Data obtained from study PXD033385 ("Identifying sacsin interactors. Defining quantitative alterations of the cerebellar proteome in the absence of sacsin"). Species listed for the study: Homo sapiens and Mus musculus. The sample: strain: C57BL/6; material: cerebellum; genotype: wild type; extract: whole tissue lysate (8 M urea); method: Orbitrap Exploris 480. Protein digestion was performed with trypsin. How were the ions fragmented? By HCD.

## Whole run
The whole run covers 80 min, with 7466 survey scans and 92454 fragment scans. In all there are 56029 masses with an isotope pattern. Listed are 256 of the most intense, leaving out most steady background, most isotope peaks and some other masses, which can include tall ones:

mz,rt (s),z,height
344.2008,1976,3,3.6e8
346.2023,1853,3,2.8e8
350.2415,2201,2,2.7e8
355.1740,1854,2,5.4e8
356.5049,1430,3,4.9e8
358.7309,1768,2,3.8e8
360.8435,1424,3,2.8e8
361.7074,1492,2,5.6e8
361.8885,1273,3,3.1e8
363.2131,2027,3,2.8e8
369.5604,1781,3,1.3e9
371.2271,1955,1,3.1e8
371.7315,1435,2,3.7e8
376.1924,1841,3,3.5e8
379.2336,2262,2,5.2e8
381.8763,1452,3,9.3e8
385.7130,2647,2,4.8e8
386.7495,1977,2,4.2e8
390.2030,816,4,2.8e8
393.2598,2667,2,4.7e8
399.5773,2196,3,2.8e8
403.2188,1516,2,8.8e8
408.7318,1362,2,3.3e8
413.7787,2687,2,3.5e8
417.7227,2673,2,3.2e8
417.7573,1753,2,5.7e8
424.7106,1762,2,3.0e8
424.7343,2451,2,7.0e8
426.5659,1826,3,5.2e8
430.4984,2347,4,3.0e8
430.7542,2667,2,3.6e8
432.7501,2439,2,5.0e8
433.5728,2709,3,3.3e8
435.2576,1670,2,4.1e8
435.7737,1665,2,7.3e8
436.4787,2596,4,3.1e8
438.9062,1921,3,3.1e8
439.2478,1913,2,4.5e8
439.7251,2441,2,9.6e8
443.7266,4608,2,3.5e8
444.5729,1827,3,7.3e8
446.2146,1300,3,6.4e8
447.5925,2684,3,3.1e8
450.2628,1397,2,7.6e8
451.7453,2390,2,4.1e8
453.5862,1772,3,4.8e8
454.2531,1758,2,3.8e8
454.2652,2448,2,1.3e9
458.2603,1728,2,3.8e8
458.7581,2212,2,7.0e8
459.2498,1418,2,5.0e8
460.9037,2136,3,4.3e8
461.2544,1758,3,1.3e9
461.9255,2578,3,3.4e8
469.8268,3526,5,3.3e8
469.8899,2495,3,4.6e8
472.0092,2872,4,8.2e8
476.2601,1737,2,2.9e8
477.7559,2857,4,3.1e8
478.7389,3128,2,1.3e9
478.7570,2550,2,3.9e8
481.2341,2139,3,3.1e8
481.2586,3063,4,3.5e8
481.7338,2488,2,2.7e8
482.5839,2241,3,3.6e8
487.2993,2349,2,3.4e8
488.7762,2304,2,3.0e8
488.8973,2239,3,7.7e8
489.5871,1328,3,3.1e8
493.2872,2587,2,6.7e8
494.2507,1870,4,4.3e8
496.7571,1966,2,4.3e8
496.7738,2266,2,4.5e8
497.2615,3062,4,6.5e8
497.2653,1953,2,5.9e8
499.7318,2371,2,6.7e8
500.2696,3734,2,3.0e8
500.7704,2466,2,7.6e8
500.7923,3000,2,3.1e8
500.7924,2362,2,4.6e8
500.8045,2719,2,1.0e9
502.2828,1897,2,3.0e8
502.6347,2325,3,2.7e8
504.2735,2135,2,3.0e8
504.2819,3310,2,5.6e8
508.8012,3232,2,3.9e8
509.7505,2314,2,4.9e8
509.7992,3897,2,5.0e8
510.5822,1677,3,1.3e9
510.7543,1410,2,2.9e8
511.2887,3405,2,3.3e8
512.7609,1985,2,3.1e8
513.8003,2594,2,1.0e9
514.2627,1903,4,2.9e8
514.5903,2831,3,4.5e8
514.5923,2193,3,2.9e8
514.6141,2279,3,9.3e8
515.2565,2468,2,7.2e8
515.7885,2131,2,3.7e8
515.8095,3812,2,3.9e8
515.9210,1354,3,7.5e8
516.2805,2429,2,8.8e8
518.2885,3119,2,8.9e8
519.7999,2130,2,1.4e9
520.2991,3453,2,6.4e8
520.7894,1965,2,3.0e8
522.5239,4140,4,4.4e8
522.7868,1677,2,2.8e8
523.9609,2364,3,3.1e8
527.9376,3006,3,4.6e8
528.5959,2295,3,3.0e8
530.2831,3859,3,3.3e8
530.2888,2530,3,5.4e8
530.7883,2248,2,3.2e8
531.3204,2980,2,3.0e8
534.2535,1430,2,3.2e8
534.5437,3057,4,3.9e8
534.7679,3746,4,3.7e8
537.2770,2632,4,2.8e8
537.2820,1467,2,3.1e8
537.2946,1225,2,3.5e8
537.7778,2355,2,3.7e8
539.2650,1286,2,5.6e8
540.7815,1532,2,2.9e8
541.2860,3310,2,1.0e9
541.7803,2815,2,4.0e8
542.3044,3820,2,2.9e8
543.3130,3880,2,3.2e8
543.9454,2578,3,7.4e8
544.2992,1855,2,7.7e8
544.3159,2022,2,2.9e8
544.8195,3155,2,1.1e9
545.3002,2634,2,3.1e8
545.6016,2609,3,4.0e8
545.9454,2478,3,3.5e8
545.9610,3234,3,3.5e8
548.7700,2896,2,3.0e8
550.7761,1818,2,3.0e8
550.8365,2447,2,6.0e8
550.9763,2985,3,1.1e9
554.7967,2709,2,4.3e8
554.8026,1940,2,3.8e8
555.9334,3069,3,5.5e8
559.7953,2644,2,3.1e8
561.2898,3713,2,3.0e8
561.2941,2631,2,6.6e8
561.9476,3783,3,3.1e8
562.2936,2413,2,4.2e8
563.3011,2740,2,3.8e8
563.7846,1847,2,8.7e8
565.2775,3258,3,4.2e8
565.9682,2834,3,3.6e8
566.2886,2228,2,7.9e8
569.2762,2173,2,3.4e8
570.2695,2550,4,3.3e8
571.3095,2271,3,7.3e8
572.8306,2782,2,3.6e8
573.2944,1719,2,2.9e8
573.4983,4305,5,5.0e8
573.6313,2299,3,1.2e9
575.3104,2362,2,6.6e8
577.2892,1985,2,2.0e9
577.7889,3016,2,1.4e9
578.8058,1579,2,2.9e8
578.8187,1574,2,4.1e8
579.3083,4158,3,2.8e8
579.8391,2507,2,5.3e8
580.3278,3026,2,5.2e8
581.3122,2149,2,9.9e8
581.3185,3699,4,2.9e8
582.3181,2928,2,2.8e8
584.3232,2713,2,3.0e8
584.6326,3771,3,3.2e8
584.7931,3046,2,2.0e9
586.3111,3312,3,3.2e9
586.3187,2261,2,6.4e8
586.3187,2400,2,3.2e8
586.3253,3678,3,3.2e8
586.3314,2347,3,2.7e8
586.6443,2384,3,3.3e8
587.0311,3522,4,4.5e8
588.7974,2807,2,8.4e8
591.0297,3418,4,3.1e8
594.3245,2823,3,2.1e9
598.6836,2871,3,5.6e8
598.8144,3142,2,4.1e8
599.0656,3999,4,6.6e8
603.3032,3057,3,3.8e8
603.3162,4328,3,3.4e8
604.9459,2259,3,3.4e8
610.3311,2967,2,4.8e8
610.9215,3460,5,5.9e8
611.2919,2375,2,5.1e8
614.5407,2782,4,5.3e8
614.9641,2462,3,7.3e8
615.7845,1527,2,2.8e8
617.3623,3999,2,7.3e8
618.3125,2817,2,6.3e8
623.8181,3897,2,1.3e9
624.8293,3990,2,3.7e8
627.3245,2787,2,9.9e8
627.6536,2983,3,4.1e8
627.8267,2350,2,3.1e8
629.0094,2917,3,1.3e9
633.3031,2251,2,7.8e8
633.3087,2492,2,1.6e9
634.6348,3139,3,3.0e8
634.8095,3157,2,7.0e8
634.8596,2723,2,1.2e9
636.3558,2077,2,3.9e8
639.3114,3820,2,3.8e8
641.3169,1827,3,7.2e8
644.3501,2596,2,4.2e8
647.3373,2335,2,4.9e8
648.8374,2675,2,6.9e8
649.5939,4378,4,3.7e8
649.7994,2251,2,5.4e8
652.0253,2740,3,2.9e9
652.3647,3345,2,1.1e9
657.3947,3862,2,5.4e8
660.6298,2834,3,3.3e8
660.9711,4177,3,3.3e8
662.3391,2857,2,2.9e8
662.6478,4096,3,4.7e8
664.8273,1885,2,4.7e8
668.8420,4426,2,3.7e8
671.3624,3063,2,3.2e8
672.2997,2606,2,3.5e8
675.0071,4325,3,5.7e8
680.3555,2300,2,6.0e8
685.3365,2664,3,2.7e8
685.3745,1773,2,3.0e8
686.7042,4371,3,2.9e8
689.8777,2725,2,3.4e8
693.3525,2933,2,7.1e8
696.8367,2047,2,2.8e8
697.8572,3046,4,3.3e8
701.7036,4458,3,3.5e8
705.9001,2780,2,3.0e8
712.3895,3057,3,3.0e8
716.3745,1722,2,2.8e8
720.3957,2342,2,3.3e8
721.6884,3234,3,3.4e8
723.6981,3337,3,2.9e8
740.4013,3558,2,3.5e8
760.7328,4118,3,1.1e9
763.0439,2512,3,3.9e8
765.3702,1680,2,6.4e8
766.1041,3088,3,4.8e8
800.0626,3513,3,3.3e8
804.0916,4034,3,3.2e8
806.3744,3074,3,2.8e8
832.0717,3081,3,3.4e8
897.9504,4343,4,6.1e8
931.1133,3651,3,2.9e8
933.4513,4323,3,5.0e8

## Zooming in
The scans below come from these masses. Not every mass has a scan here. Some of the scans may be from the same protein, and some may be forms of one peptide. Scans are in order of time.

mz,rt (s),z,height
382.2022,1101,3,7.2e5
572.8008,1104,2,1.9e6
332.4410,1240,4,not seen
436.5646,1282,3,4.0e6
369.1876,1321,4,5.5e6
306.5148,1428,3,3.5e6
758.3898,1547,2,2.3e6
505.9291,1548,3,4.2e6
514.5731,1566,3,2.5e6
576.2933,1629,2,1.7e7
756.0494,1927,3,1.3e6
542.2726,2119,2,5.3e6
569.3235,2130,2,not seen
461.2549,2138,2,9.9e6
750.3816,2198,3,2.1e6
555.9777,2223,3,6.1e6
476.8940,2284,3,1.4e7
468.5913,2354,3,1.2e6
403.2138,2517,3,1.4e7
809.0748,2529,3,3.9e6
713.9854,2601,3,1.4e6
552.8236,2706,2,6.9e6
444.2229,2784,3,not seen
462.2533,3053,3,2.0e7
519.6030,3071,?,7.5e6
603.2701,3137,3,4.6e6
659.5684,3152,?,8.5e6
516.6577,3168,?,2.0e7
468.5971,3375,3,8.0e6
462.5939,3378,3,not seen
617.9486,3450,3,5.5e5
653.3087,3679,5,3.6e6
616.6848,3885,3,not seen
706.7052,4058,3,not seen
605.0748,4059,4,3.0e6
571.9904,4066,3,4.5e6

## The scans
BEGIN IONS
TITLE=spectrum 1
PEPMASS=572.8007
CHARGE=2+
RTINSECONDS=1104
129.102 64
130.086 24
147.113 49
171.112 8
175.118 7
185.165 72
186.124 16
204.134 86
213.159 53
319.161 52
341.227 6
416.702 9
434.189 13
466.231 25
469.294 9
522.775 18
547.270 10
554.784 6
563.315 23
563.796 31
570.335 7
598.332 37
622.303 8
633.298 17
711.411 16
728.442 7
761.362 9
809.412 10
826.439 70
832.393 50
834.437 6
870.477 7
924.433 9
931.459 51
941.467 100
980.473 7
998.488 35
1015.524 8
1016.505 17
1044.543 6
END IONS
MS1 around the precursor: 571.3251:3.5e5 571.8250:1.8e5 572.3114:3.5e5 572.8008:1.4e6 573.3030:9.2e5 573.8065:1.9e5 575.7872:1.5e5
Fragment ions:
y1 +K 147.113
y2 +G 204.134
y3 +D 319.161
y4 +D 434.189
y5 +L 547.270
b3 +RLA 341.227
b4 +Q 469.294
b5 +E 598.332
b6 +L 711.411
b7 +D 826.439
b8 +D 941.467
b9 +G 998.488
y1-H2O 129.102
y1-NH3 130.086
y2-H2O 186.124
b7-NH3 809.412
b8-NH3 924.433
b9-H2O 980.473
a5 570.335
precursor-H2O^2 563.796
Plausible peptides:
1. RLAQELDDGK (very strong)
Apparently also in the isolation window: VLVAQHDAYK/2 at m/z 572.31, with b2 213.159, y5 633.298, y7 832.393, y8 931.459, y9 1044.543

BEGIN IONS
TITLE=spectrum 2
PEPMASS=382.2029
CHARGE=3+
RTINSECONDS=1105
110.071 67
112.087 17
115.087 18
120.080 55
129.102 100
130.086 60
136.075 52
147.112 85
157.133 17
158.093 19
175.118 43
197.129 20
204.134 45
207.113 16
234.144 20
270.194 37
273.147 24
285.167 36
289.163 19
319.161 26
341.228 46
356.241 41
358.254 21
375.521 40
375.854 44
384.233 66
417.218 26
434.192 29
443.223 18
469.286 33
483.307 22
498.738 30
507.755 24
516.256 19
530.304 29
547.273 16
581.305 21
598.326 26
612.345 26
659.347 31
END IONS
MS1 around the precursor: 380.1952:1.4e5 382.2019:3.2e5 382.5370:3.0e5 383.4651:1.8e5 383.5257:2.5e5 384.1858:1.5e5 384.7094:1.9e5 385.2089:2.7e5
The same neutral mass as scan 1, at another charge and at about the same time. The peaks in common include that scan's b3, b4, b5, y1, y2, y3, y4 and y5.
Fragment ions:
y1 +K 147.112
y2 +G 204.134
y3 +D 319.161
y4 +D 434.192
y5 +L 547.273
b2 +RL 270.194
b3 +A 341.228
b4 +Q 469.286
b5 +E 598.326
y1-H2O 129.102
y1-NH3 130.086
b5-NH3 581.305
immonium R-NH3 112.087
Plausible peptides:
1. RLAQELDDGK (very strong)

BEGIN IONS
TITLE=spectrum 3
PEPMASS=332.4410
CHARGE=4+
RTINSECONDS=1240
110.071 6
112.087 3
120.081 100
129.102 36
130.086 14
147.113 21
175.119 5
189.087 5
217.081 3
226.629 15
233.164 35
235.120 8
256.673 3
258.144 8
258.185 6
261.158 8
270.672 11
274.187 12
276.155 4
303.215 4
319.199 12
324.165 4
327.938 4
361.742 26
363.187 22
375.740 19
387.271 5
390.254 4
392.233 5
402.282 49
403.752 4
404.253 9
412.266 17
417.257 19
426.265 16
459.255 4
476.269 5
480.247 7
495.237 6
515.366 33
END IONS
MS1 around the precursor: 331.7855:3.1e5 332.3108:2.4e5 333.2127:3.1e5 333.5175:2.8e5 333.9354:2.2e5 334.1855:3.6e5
Fragment ions:
y1 +K 147.113
y2 +N 261.158
y4 +PT 459.255
b3 +RWH 480.247
y1-H2O 129.102
y1-NH3 130.086
precursor-H2O^4 327.938
immonium H 110.071
immonium R-NH3 112.087
immonium F 120.081
Plausible peptides:
1. RWHFIKPTNK (strong)

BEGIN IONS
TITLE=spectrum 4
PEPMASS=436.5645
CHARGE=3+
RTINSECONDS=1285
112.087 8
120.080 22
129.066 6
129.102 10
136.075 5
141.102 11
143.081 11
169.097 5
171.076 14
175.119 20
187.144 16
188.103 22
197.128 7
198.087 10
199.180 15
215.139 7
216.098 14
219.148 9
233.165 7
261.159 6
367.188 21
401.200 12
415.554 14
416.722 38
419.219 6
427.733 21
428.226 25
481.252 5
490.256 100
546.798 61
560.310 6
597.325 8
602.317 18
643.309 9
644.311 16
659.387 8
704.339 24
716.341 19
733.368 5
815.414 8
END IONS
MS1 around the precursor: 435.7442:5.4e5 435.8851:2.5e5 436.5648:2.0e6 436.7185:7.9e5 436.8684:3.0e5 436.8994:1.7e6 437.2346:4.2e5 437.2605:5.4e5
Fragment ions:
y1 +R 175.119
y6 733.368
y6^2 367.188
y7^2 +V 416.722
y8^2 +F 490.256
y9^2 +L 546.798
y10^2 +T 597.325
b2 +NT 216.098
y6-NH3 716.341
y7-NH3 815.414
y8-H2O^2 481.252
b2-H2O 198.087
a2 188.103
internal TL-CO 187.144
internal TL-H2O 197.128
internal TL 215.139
internal LF-CO 233.165
internal LF 261.159
immonium R-NH3 112.087
immonium F 120.080
Plausible peptides:
1. NTLFVSNNSRR (very strong)

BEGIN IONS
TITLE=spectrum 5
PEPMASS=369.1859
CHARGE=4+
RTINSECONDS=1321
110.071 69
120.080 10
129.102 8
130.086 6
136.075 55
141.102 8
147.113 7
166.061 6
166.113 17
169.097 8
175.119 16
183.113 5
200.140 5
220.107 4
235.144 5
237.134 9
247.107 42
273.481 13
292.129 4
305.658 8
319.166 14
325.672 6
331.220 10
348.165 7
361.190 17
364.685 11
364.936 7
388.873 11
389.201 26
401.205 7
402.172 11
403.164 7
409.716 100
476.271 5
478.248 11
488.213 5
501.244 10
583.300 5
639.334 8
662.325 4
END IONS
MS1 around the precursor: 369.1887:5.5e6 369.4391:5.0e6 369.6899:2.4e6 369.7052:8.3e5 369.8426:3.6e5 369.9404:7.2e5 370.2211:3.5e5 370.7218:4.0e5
Fragment ions:
y1 +R 175.119
y2 +R 331.220
y2^2 166.113
y5^2 +FGD 325.672
y6^2 +A 361.190
y7^2 +P 409.716
y7^3 273.481
y8^2 +H 478.248
y8^3 319.166
b2 +QY 292.129
y7-NH3^2 401.205
y10-NH3^2 583.300
b3-H2O 402.172
b3-NH3 403.164
b4-H2O 501.244
precursor-H2O^4 364.685
precursor-NH3^4 364.936
internal PA-CO 141.102
internal PA 169.097
internal VH 237.134
internal PAFGD 488.213
immonium H 110.071
immonium F 120.080
immonium Y 136.075
Plausible peptides:
1. QYQVHPAFGDRR (strong)

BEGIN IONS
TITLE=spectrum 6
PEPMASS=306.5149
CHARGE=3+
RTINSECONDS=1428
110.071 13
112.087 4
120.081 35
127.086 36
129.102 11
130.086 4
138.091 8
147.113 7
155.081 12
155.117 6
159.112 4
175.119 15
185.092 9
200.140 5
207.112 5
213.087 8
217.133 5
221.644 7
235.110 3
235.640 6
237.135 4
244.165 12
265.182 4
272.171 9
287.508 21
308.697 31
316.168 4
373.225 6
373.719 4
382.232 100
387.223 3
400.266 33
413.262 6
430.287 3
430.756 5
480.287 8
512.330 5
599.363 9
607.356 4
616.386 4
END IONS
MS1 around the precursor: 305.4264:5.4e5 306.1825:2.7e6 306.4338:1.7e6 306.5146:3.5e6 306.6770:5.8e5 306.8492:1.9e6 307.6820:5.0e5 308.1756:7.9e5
Fragment ions:
y1 +R 175.119
y3 +VR 430.287
y4^2 +V 265.182
y5 +S 616.386
y5^2 308.697
y6^2 +F 382.232
y7^2 +P 430.756
y7^3 287.508
b2 +GP 155.081
y3-NH3 413.262
y4-NH3 512.330
y5-NH3 599.363
y6-H2O^2 373.225
y6-NH3^2 373.719
a2 127.086
immonium R-NH3 112.087
immonium F 120.081
Plausible peptides:
1. GPFSVVRR (very strong)

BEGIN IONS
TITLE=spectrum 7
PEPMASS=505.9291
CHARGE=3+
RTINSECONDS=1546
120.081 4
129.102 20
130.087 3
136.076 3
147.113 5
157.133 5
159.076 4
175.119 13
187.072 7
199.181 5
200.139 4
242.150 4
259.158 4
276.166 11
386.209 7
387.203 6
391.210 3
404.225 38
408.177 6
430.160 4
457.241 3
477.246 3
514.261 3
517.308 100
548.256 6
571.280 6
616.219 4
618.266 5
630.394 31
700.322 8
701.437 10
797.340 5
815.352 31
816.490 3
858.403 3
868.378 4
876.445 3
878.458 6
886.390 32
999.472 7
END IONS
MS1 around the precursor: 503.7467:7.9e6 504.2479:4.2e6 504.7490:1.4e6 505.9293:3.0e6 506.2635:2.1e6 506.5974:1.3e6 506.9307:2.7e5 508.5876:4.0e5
Fragment ions:
y1 +R 175.119
y2 +T 276.166
y3 +Q 404.225
y4 +L 517.308
y4^2 259.158
y5 +I 630.394
b2 +AK 200.139
b5 +ADA 457.241
b6 +G 514.261
b7 +G 571.280
b8 +E 700.322
b9 +D 815.352
b9^2 408.177
b10 +A 886.390
b11 +I 999.472
b9-H2O 797.340
b10-H2O 868.378
internal AD-CO 159.076
internal AD 187.072
internal LQ 242.150
Plausible peptides:
1. AKADAGGEDAILQTR (very strong)

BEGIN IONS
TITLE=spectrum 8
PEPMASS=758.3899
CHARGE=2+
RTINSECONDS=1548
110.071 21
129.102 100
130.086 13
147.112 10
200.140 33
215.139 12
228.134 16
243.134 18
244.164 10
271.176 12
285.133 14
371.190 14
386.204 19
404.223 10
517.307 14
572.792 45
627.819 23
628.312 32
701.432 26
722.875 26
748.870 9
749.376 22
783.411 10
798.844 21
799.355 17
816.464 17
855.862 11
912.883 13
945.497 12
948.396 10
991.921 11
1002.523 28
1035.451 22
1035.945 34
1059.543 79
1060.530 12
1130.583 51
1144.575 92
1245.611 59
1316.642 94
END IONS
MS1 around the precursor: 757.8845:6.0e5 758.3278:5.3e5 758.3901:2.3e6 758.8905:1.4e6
The same neutral mass as scan 7, in a different charge state and at about the same time. Shared peaks include scan 7's b2, y3 and y4.
Fragment ions:
y3 +QTR 404.223
y4 +L 517.307
y6 +AI 701.432
y7 +D 816.464
y8 +E 945.497
y9 +G 1002.523
y10 +G 1059.543
y11 +A 1130.583
y12 +D 1245.611
y13 +A 1316.642
y14^2 +K 722.875
b2 +AK 200.140
b3 +A 271.176
b4 +D 386.204
Plausible peptides:
1. AKADAGGEDAILQTR (very strong)

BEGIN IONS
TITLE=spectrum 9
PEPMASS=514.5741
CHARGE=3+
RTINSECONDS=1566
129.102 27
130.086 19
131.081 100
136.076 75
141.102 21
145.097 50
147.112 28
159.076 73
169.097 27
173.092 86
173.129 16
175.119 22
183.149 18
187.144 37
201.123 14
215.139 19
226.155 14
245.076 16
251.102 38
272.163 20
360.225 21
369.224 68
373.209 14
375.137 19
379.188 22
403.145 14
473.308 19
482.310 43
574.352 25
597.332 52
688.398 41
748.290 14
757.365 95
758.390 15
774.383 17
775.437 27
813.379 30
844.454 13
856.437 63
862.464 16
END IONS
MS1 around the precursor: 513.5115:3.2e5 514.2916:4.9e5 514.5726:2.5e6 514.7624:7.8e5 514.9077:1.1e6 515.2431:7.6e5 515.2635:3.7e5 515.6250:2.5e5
Fragment ions:
y1 +K 147.112
y3 +NV 360.225
y4 +L 473.308
y5 +T 574.352
y6 +N 688.398
y7 +S 775.437
y8 +S 862.464
b2 +SA 159.076
b4 +ED 403.145
y1-H2O 129.102
y1-NH3 130.086
y8-H2O 844.454
a2 131.081
immonium Y 136.076
Plausible peptides:
1. SAEDYNSSNTLNVK (very strong)
Apparently also in the isolation window: TAVC[Carbamidomethyl]DIPPR/2 at m/z 514.76, with b2 173.092, y1 175.119, y3 369.224, y4 482.310, y5 597.332, y6 757.365, y7 856.437

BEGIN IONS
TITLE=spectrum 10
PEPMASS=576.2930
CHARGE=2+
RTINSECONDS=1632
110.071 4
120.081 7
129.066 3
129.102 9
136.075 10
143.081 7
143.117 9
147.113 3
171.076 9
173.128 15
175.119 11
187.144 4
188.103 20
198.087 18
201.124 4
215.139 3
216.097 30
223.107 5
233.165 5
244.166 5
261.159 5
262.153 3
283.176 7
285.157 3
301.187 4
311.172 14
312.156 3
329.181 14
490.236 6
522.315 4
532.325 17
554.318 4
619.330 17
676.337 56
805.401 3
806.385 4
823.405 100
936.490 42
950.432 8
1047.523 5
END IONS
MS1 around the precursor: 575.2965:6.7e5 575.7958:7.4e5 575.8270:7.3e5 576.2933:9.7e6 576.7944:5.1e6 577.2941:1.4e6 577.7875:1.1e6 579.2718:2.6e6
Fragment ions:
y1 +R 175.119
y2 +S 262.153
y4 +NN 490.236
y6 +VS 676.337
y7 +F 823.405
y8 +L 936.490
b2 +NT 216.097
b3 +L 329.181
y7-H2O 805.401
y7-NH3 806.385
b2-H2O 198.087
b3-H2O 311.172
b3-NH3 312.156
a2 188.103
a3 301.187
internal TL-CO 187.144
internal TL 215.139
internal LF-CO 233.165
internal LF 261.159
immonium F 120.081
Plausible peptides:
1. NTLFVSNNSR (very strong)

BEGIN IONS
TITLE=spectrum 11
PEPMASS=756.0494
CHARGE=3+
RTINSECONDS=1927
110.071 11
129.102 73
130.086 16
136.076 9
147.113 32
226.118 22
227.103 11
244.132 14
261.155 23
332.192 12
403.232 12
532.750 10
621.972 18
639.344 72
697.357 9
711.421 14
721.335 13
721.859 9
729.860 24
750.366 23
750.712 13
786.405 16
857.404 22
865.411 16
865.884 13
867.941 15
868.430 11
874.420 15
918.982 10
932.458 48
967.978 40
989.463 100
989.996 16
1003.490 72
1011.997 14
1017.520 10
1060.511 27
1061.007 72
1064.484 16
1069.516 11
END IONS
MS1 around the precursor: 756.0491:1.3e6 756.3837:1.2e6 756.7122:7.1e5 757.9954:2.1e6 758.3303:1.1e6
Fragment ions:
y1 +K 147.113
y2 +N 261.155
y3 +A 332.192
y4 +A 403.232
y11^2 639.344
y17^2 1011.997
b7 874.420
b8 +D 989.463
b12^2 729.860
b13^2 +L 786.405
b14^2 +Y 867.941
b15^2 +E 932.458
b16^2 +A 967.978
b17^2 +A 1003.490
b18^2 +N 1060.511
y1-H2O 129.102
y1-NH3 130.086
y2-NH3 244.132
b7-NH3 857.404
precursor-NH3^3 750.366
immonium H 110.071
immonium Y 136.076
Plausible peptides:
1. SRHHLQDDVRVDLYEAANK (very strong)

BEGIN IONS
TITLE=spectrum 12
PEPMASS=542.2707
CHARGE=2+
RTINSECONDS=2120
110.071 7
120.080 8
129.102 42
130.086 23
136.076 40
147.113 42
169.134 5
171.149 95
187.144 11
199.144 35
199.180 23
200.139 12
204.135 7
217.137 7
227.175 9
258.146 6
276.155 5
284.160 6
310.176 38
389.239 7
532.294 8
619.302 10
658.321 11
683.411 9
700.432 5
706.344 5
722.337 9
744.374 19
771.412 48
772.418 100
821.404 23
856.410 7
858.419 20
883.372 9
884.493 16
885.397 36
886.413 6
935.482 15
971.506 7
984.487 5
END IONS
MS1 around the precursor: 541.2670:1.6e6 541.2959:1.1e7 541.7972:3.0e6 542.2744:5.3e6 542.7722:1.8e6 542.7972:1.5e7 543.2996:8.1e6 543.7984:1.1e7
Fragment ions:
y1 +K 147.113
y2 +E 276.155
y3 +I 389.239
y6 +DAM[Oxidation] 722.337
y7 +Y 885.397
b2 +VV 199.144
y1-H2O 129.102
y1-NH3 130.086
y2-H2O 258.146
y7-CH4SO 821.404
a2 171.149
immonium Y 136.076
Plausible peptides:
1. VVYDAM[Oxidation]IEK (very strong)

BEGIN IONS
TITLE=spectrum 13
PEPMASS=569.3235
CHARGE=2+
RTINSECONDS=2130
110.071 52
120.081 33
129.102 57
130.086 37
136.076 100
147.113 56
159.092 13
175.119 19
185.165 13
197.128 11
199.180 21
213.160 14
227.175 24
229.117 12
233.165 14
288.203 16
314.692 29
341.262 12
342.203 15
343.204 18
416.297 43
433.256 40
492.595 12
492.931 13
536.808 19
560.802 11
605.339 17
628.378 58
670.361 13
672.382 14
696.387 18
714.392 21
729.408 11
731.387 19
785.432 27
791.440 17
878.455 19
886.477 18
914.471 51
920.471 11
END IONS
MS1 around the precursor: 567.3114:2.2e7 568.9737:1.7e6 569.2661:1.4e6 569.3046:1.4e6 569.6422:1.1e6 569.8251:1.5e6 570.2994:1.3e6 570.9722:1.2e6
Fragment ions:
y1 +K 147.113
y5 672.382
b6 731.387
b7 +F 878.455
y1-H2O 129.102
y1-NH3 130.086
a2 197.128
precursor-NH3^2 560.802
immonium H 110.071
immonium F 120.081
Plausible peptides:
1. [Glu->pyro-Glu]-ELLQHQFLK (very weak)

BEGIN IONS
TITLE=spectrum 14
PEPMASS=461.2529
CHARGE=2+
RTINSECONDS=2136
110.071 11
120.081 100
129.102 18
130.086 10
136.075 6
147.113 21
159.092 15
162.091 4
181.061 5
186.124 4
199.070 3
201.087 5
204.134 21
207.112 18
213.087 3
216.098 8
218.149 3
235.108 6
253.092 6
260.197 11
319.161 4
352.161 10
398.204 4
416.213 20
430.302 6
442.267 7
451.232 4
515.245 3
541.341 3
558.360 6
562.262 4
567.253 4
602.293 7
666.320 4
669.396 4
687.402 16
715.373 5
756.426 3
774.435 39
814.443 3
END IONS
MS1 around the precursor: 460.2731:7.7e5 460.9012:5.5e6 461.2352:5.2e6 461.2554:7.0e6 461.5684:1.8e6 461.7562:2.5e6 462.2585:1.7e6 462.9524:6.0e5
Fragment ions:
y1 +K 147.113
y2 +L 260.197
y4 +GL 430.302
y5 +Q 558.360
y6 +E 687.402
y7 +S 774.435
b2 +FS 235.108
y1-H2O 129.102
y1-NH3 130.086
y6-H2O 669.396
y7-H2O 756.426
a2 207.112
immonium F 120.081
Plausible peptides:
1. FSEQGLLK (very strong)

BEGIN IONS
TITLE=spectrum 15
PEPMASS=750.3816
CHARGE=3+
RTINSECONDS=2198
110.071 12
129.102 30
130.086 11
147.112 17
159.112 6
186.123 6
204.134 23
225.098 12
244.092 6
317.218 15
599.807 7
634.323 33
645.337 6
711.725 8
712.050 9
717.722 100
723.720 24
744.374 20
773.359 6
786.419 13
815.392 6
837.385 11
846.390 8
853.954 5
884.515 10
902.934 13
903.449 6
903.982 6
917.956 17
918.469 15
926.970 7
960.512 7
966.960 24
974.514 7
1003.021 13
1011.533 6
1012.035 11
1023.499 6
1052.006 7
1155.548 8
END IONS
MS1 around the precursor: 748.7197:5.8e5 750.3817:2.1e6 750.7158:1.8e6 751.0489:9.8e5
Fragment ions:
y1 +K 147.112
y2 +G 204.134
y3 +L 317.218
y3^2 159.112
y8 884.515
b7 815.392
b10^2 +INR 599.807
b14^2 846.390
b15^2 +L 902.934
b16^2 +Q 966.960
b17^2 +L 1023.499
b18^2 +G 1052.006
y1-H2O 129.102
y1-NH3 130.086
y2-H2O 186.123
b11-H3PO4^2 634.323
b13-H2O^2 773.359
b14-H2O^2 837.385
b15-H3PO4^2 853.954
b17-H3PO4^2 974.514
b18-H3PO4^2 1003.021
precursor-H3PO4^3 717.722
precursor-H2O^3 744.374
Plausible peptides:
1. SVEERDVINRS[Phospho]PTQLQLGK (strong)

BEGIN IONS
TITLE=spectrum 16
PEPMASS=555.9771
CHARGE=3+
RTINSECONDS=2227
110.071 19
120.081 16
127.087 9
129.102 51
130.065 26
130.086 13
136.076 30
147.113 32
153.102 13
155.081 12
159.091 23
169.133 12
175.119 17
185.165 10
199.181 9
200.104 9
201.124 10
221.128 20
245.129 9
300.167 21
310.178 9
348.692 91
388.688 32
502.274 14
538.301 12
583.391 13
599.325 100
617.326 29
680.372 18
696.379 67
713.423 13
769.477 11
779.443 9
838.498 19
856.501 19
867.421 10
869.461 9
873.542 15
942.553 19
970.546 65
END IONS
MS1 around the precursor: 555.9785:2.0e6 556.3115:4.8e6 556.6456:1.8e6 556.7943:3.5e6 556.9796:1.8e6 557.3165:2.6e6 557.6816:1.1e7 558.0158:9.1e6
Fragment ions:
y1 +R 175.119
y5 502.274
y6 +P 599.325
y6^2 300.167
y7 +P 696.379
y7^2 348.692
b5 583.391
b6 +W 769.477
b7 +S 856.501
b8 +N 970.546
b7-H2O 838.498
a2 185.165
a8 942.553
internal AQ 200.104
immonium W 159.091
Plausible peptides:
1. IVRITWSNPPAQGAR (very strong)

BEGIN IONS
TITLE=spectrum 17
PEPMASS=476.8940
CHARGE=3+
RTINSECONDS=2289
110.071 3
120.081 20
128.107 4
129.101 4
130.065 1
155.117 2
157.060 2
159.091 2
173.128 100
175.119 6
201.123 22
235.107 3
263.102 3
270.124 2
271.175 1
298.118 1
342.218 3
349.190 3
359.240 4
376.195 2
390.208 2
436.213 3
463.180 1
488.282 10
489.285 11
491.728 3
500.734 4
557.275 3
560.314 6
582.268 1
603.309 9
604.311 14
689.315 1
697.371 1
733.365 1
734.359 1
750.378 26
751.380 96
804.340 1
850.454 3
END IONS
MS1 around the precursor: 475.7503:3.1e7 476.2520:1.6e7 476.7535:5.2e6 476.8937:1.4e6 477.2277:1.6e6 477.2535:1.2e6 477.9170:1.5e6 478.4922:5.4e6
Fragment ions:
y1 +R 175.119
y4 +GGT 390.208
y6 +GI 560.314
y7 +H 697.371
y7^2 349.190
y9^2 +CA 436.213
y10^2 +E 500.734
y11^2 +I 557.275
y8-NH3 751.380
y8-NH3^2 376.195
y10-H2O^2 491.728
b2-H2O 298.118
immonium H 110.071
immonium W 159.091
Plausible peptides:
1. EWIECAHGIGGTR (very strong)

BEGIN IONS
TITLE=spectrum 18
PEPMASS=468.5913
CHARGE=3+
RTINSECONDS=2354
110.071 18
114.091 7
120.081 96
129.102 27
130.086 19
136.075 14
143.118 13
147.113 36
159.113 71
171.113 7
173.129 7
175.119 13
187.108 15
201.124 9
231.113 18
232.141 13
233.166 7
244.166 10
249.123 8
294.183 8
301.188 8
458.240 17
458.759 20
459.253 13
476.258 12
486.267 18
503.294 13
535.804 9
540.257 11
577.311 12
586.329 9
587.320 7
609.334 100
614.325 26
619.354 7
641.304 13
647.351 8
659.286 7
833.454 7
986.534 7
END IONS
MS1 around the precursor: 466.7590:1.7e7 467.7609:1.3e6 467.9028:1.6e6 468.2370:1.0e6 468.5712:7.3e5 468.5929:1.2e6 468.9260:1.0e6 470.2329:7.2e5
Fragment ions:
y1 +R 175.119
y2 +G 232.141
y4 +PE 458.240
y9^2 535.804
y10^2 +F 609.334
b2 +SV 187.108
b7 833.454
b5-NH3 586.329
a2 159.113
immonium F 120.081
Plausible peptides:
1. SVFLRTELPEGR (very strong)

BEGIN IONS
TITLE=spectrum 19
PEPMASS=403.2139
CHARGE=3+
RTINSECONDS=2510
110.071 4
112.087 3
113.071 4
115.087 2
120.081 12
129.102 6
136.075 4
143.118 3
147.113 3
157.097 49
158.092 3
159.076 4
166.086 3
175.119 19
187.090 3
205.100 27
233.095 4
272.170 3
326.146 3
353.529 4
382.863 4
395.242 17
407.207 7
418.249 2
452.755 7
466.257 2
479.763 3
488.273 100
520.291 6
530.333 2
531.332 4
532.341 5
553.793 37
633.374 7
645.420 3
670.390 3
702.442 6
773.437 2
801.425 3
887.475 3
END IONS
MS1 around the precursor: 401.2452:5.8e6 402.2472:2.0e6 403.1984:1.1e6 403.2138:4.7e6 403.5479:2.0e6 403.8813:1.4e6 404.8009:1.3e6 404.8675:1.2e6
Fragment ions:
y1 +R 175.119
y3 +TM 407.207
y4 +L 520.291
y5 +I 633.374
y6^2 +R 395.242
y7^2 +D 452.755
y8^2 +A 488.273
y9^2 +M 553.793
b2 +TM 233.095
b7 801.425
y1-NH3 158.092
y7-NH3 887.475
y8-NH3^2 479.763
a2 205.100
a7 773.437
immonium R-NH3 112.087
Plausible peptides:
1. TMADRILTMR (very strong)

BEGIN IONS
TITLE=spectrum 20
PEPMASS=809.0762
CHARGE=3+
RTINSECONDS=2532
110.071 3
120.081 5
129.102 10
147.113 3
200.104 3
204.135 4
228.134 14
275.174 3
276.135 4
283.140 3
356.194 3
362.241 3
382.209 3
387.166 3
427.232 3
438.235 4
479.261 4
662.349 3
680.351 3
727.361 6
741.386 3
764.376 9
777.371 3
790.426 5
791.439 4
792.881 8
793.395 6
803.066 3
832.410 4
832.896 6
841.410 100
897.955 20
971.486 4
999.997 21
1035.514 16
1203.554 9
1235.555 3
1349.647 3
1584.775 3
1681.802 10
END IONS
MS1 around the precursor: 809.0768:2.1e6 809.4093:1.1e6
Fragment ions:
y1 +K 147.113
y2 +G 204.135
y12 1203.554
y16^2 764.376
y17 +G 1584.775
y17^2 792.881
y18 +P 1681.802
y18^2 841.410
y19^2 +L 897.955
y20^2 +F 971.486
y21^2 +G 999.997
y22^2 +A 1035.514
b3 +GAV 228.134
b4 +Q 356.194
b5 +A 427.232
y1-H2O 129.102
y18-H2O^2 832.410
y18-NH3^2 832.896
precursor-H2O^3 803.066
internal QA 200.104
internal AGF 276.135
internal GPAG 283.140
internal PGPAGV 479.261
immonium F 120.081
Plausible peptides:
1. GAVQAGFLPGPAGVPREGSGTGEEGK (strong)

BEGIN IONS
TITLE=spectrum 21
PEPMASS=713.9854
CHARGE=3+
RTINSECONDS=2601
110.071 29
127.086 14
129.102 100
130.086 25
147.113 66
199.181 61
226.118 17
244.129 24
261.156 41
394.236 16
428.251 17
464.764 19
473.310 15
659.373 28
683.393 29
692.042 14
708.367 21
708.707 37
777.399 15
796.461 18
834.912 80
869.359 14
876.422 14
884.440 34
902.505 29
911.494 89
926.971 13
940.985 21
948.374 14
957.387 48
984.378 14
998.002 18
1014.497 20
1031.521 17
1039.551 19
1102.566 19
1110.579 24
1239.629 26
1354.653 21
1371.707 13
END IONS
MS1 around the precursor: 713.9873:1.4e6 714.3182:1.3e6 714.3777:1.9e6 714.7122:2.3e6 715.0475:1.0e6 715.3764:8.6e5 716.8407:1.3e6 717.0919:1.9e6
Fragment ions:
y1 +K 147.113
y7 869.359
y8 +D 984.378
y17^2 957.387
b4 428.251
y1-H2O 129.102
y1-NH3 130.086
y2-H2O 244.129
y17-H2O^2 948.374
a2 199.181
immonium H 110.071
Plausible peptides:
1. IISNSGHSFNVDFDDTEDK (strong)

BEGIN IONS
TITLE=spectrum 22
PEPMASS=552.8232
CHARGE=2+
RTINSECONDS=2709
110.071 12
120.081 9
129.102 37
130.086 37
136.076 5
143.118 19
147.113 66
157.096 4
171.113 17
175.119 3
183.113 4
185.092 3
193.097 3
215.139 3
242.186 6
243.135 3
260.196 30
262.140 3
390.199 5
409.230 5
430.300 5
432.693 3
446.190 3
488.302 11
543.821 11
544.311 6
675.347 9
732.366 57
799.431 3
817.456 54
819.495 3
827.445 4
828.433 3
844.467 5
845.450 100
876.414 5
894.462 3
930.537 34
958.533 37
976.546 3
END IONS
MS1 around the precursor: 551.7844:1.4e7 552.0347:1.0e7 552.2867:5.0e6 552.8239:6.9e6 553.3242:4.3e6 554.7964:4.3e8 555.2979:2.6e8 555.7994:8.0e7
Fragment ions:
y1 +K 147.113
y2 +I 260.196
y4 +GI 430.300
y7 +LFE 819.495
y8^2 +R 488.302
b5 675.347
b6 +G 732.366
b7 +I 845.450
b8 +I 958.533
y1-H2O 129.102
y1-NH3 130.086
y2-H2O 242.186
b7-H2O 827.445
a7 817.456
a8 930.537
precursor-H2O^2 543.821
precursor-NH3^2 544.311
internal GI-CO 143.118
internal GI 171.113
internal LFE 390.199
immonium F 120.081
Plausible peptides:
1. ERLFEGIIK (very strong)

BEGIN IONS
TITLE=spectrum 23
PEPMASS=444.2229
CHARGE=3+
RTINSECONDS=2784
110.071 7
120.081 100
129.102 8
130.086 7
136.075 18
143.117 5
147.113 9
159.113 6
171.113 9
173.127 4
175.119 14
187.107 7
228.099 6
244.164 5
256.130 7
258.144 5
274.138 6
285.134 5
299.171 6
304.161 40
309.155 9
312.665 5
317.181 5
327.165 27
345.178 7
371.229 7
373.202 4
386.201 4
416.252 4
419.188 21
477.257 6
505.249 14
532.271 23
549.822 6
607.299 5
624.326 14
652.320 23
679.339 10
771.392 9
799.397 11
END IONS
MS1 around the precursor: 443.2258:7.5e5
Fragment ions:
y1 +R 175.119
y2 +E 304.161
y3 +D 419.188
y4 +L 532.271
y5 +F 679.339
b4 505.249
b5 +F 652.320
a4 477.257
a5 624.326
immonium F 120.081
immonium Y 136.075
Plausible peptides:
1. QRGYFFLDER (very strong)

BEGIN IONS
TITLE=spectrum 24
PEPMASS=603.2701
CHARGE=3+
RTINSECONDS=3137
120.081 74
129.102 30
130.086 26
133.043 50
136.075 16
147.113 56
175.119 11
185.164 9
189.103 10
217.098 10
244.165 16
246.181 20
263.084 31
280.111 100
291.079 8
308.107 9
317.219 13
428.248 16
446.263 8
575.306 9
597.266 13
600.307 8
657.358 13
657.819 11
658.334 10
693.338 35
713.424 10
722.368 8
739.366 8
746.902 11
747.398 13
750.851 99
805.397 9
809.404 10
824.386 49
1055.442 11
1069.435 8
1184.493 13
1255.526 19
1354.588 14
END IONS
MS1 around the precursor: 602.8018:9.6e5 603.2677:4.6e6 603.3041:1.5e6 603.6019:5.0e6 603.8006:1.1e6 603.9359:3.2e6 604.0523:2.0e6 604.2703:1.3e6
Fragment ions:
y1 +K 147.113
y2 +V 246.181
y3 +A 317.219
y4 +E 446.263
y5 +E 575.306
y6 +F 722.368
y7 +S 809.404
y10^2 +RFS 600.307
y11^2 +D 657.819
y12^2 +A 693.338
y13^2 +D 750.851
y14^2 +F 824.386
b2 +C[Carbamidomethyl]F 308.107
y1-H2O 129.102
y1-NH3 130.086
y4-H2O 428.248
a1 133.043
a2 280.111
precursor-H2O^3 597.266
immonium F 120.081
Plausible peptides:
1. C[Carbamidomethyl]FDADRFSSFEEAVK (very strong)

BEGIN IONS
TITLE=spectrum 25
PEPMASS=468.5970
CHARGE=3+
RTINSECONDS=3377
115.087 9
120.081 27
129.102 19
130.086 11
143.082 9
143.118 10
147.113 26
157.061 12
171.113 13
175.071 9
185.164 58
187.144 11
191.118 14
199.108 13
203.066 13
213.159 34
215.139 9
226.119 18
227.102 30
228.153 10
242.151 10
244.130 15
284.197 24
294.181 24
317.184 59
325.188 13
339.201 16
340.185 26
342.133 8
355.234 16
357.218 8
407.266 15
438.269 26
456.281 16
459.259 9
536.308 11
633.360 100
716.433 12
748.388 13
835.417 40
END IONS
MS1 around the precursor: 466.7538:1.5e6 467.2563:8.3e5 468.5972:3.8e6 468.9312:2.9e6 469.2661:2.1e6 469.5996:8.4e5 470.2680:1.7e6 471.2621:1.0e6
Fragment ions:
y1 +K 147.113
y2 +F 294.181
y3 +L 407.266
y4 +E 536.308
y5 +P 633.360
y5^2 317.184
y6 +D 748.388
y7 +S 835.417
b2 +IV 213.159
b3 +A 284.197
b4 +A 355.234
b5 +T 456.281
y1-H2O 129.102
y1-NH3 130.086
b5-H2O 438.269
a2 185.164
internal AA-CO 115.087
internal AA 143.082
internal VA-CO 143.118
internal VA 171.113
internal SD-CO 175.071
internal TL-CO 187.144
internal PE-CO 199.108
internal SD 203.066
internal TL 215.139
internal AAT-H2O 226.119
internal PE 227.102
internal VAA 242.151
internal AAT 244.130
internal PEL 340.185
internal DPE 342.133
immonium F 120.081
Plausible peptides:
1. IVAATLSDPELFK (very strong)

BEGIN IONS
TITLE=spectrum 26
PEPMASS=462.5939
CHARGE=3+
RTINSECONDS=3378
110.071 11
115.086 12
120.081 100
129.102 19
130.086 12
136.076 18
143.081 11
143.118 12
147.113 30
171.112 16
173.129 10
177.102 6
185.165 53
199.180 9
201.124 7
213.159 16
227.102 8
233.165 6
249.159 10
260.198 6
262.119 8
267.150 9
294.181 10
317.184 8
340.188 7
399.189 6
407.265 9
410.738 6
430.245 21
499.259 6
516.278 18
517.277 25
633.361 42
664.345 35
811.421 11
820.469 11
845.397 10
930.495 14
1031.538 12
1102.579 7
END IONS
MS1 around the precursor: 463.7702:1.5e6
Fragment ions:
y1 +K 147.113
y2 +F 294.181
y3 +L 407.265
y5 +PE 633.361
y5^2 317.184
y8 +LS[Dehydrated]D 930.495
y9 +T 1031.538
y9^2 516.278
y10 +A 1102.579
b2 +IV 213.159
y1-H2O 129.102
y1-NH3 130.086
a2 185.165
internal AA-CO 115.086
internal AA 143.081
internal VA-CO 143.118
internal VA 171.112
internal PE 227.102
internal PEL 340.188
internal TLS[Dehydrated]D 399.189
immonium F 120.081
Plausible peptides:
1. IVAATLS[Dehydrated]DPELFK (weak)
2. IVAATLSD[Dehydrated]PELFK (very weak)
3. IVAAT[Dehydrated]LSDPELFK (very weak)
The doubt is over which residue is modified.

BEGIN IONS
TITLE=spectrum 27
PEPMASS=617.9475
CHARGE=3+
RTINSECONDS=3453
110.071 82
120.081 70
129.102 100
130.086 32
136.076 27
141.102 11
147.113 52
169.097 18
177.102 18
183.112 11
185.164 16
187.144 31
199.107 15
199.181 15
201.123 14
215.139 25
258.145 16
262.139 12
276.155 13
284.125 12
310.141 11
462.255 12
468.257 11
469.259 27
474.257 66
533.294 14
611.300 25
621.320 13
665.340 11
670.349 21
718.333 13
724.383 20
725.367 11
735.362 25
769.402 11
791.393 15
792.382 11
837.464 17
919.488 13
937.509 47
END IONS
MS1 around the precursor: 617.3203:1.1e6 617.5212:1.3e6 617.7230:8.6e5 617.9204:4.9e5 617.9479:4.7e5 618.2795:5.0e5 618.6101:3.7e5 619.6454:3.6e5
Fragment ions: nothing assigned
Plausible peptides: unidentified

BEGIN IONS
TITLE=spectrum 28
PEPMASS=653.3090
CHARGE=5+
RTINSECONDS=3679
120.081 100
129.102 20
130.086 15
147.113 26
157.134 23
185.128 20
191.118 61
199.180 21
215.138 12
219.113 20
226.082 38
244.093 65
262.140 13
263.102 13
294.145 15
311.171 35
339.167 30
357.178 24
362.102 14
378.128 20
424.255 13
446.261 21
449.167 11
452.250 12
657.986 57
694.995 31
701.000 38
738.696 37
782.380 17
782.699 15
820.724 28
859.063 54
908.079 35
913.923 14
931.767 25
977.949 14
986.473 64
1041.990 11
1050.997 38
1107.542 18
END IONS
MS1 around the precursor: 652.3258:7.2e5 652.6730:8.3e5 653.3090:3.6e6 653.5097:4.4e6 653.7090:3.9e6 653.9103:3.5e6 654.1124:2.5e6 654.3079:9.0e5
Fragment ions:
y1 +K 147.113
y2 +D 262.140
y4 +IA 446.261
y16^2 986.473
y16^3 657.986
y17^2 +E 1050.997
y17^3 701.000
y18^2 +I 1107.542
y18^3 738.696
y19^3 +M 782.380
y20^3 +D 820.724
y21^3 +D 859.063
y22^3 +F 908.079
y23^3 +A 931.767
b2 +EN 244.093
b3 +I 357.178
y1-H2O 129.102
y1-NH3 130.086
y17-H2O^2 1041.990
b2-H2O 226.082
b3-H2O 339.167
b4-H2O 452.250
internal IA-CO 157.134
internal IA 185.128
internal AF-CO 191.118
internal AF 219.113
internal FD 263.102
internal DDM 362.102
internal FDD 378.128
internal AFDD 449.167
immonium F 120.081
Plausible peptides:
1. ENIIAFDDMIEPYRLHEDDKEQDIADK (very strong)

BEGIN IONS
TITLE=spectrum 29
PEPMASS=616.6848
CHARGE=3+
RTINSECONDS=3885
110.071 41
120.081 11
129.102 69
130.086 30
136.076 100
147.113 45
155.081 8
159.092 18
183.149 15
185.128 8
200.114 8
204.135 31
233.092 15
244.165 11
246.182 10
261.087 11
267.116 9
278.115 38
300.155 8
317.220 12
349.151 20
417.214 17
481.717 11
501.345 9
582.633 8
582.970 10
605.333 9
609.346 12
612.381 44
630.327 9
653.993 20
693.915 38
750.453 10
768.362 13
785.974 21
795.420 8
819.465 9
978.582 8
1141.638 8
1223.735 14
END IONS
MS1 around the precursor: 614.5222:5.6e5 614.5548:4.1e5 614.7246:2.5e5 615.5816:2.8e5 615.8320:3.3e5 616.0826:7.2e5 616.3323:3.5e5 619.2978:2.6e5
Fragment ions:
y1 +K 147.113
y2 +V 246.182
y11 1223.735
y11^2 612.381
y12^2 +Y 693.915
y13^2 +L 750.453
y14^2 +A 785.974
b2 +YN 278.115
b3 +A 349.151
y1-H2O 129.102
y1-NH3 130.086
b2-NH3 261.087
internal AL 185.128
immonium Y 136.076
Plausible peptides:
1. YNALYPLDRLAVVNVK (strong)

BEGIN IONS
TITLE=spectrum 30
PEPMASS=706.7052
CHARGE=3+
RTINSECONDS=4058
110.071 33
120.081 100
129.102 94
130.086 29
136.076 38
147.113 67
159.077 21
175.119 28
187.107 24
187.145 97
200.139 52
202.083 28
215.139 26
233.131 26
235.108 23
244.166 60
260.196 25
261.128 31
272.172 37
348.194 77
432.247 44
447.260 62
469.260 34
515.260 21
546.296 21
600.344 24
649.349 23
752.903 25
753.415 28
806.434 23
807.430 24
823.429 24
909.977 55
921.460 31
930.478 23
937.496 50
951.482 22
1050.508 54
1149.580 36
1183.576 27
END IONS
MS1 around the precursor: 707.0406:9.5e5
Fragment ions:
y1 +K 147.113
y4 +PST 432.247
y5 +N 546.296
y7 +FL 806.434
y8 +D 921.460
y9 +E 1050.508
y10 +V 1149.580
y13^2 +NLK 752.903
y16^2 +SNI 909.977
y1-H2O 129.102
y1-NH3 130.086
b8-H2O 823.429
a2 159.077
immonium F 120.081
Plausible peptides:
1. EGLSNINLKVEDFLNPSTK (very strong)

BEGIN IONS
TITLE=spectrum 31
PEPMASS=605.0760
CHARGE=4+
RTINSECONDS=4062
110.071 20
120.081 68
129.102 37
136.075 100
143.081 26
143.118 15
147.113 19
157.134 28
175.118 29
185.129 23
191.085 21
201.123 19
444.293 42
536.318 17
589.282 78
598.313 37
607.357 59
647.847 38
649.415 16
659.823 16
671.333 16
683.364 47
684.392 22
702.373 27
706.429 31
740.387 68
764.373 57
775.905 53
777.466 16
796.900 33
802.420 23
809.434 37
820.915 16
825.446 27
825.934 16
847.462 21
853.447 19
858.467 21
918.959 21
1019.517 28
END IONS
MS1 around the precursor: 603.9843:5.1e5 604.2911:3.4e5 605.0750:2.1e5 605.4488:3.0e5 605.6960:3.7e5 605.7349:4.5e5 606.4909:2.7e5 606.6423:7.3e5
Fragment ions:
y1 +R 175.118
y4 +GVL 444.293
y5 +Y 607.357
y6 +V 706.429
y7 +A 777.466
b12^2 671.333
b14^2 +AD 764.373
b15^2 +L 820.915
immonium F 120.081
immonium Y 136.075
Plausible peptides:
1. DRPFMGGQKPNLADLAVYGVLR (strong)

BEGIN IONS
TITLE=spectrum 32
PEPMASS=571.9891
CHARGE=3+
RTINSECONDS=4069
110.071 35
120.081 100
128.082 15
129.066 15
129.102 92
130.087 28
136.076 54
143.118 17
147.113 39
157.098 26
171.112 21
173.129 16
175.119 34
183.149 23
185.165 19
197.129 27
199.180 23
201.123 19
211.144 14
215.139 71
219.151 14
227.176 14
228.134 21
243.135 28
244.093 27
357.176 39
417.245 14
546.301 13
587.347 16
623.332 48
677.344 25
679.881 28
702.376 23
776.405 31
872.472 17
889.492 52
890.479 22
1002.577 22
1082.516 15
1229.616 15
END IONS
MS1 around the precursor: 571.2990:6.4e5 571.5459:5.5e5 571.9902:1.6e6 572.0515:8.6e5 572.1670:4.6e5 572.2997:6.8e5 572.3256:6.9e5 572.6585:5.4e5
Fragment ions:
y1 +K 147.113
y4 +REN 546.301
y5 +M 677.344
y6 +V 776.405
y7 +L 889.492
y8 +I 1002.577
y10^2 +NE 623.332
y11^2 +I 679.881
b2 +EL 243.135
y1-H2O 129.102
y1-NH3 130.087
y7-NH3 872.472
a2 215.139
internal INE 357.176
Plausible peptides:
1. ELIINEILVMRENK (very strong)

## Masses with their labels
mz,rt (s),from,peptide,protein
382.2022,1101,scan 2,RLAQELDDGK,Pgm3
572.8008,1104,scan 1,RLAQELDDGK,Pgm3
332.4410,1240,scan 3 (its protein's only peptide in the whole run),RWHFIKPTNK,Rell1 (rests on one peptide)
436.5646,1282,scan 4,NTLFVSNNSRR,Pdxp
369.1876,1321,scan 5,QYQVHPAFGDRR,Prodh
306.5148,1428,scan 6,GPFSVVRR,Cask
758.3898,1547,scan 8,AKADAGGEDAILQTR,Atg3
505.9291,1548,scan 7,AKADAGGEDAILQTR,Atg3
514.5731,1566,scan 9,SAEDYNSSNTLNVK,Pak1
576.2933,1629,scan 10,NTLFVSNNSR,Pdxp
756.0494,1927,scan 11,SRHHLQDDVRVDLYEAANK,Ptges2
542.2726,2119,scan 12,VVYDAM[Oxidation]IEK,Ptprz1
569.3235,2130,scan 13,[Glu->pyro-Glu]-ELLQHQFLK (only a guess),"Pak1, if the peptide is right"
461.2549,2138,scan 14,FSEQGLLK,Ptprz1
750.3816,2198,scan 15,SVEERDVINRS[Phospho]PTQLQLGK,Arhgap32
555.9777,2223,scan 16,IVRITWSNPPAQGAR,Got1
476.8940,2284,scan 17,EWIECAHGIGGTR,Ndufs5
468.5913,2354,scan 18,SVFLRTELPEGR,Capn5
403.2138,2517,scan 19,TMADRILTMR,Got1
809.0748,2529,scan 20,GAVQAGFLPGPAGVPREGSGTGEEGK,Exoc8
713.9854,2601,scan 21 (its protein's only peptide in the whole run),IISNSGHSFNVDFDDTEDK,Ca13 (rests on one peptide)
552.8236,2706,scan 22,ERLFEGIIK,Cask
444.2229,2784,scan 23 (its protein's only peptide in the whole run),QRGYFFLDER,Pdlim4 (rests on one peptide)
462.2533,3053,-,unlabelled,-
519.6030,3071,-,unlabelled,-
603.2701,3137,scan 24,C[Carbamidomethyl]FDADRFSSFEEAVK,Ptprz1
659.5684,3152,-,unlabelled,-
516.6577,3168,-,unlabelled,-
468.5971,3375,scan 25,IVAATLSDPELFK,Got1
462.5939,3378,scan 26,IVAATLS[Dehydrated]DPELFK (site uncertain),Got1
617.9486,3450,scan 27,unlabelled,-
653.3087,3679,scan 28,ENIIAFDDMIEPYRLHEDDKEQDIADK,Slc12a2
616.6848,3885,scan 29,YNALYPLDRLAVVNVK,Exoc8
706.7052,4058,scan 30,EGLSNINLKVEDFLNPSTK,Eef1akmt2
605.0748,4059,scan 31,DRPFMGGQKPNLADLAVYGVLR,Ptges2
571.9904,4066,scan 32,ELIINEILVMRENK,Pak1 (or a close relative)

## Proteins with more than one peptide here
- Scans 4 and 10: 2 peptides of Chronophin (Pdxp, P60487). These scans cover residues 53-63 of its 292 residues.
- Scans 6 and 22: 2 peptides of Peripheral plasma membrane protein CASK (Cask, O70589). These scans cover residues 21-28 and 224-232 of its 926 residues.
- Scans 9 and 32: 2 peptides of Serine/threonine-protein kinase PAK 1 (Pak1, O88643). These scans cover residues 149-162 and 310-323 of its 545 residues. 1 of the peptides could also come from a close relative. Scan 13 may belong here too.
- Scans 11 and 31: 2 peptides of Prostaglandin E synthase 2 (Ptges2, Q8BWM0). These scans cover residues 294-312 and 320-341 of its 384 residues.
- Scans 12, 14 and 24: 3 peptides of Receptor-type tyrosine-protein phosphatase zeta (Ptprz1, B9EKR1). These scans cover residues 157-171, 337-345 and 1276-1283 of its 2312 residues.
- Scans 16, 19, 25 and 26: 3 peptides of Aspartate aminotransferase, cytoplasmic (Got1, P05201). These scans cover residues 291-318 and 326-335 of its 413 residues.
- Scans 20 and 29: 2 peptides of Exocyst complex component 8 (Exoc8, Q6PGF7). These scans cover residues 124-149 and 218-233 of its 716 residues.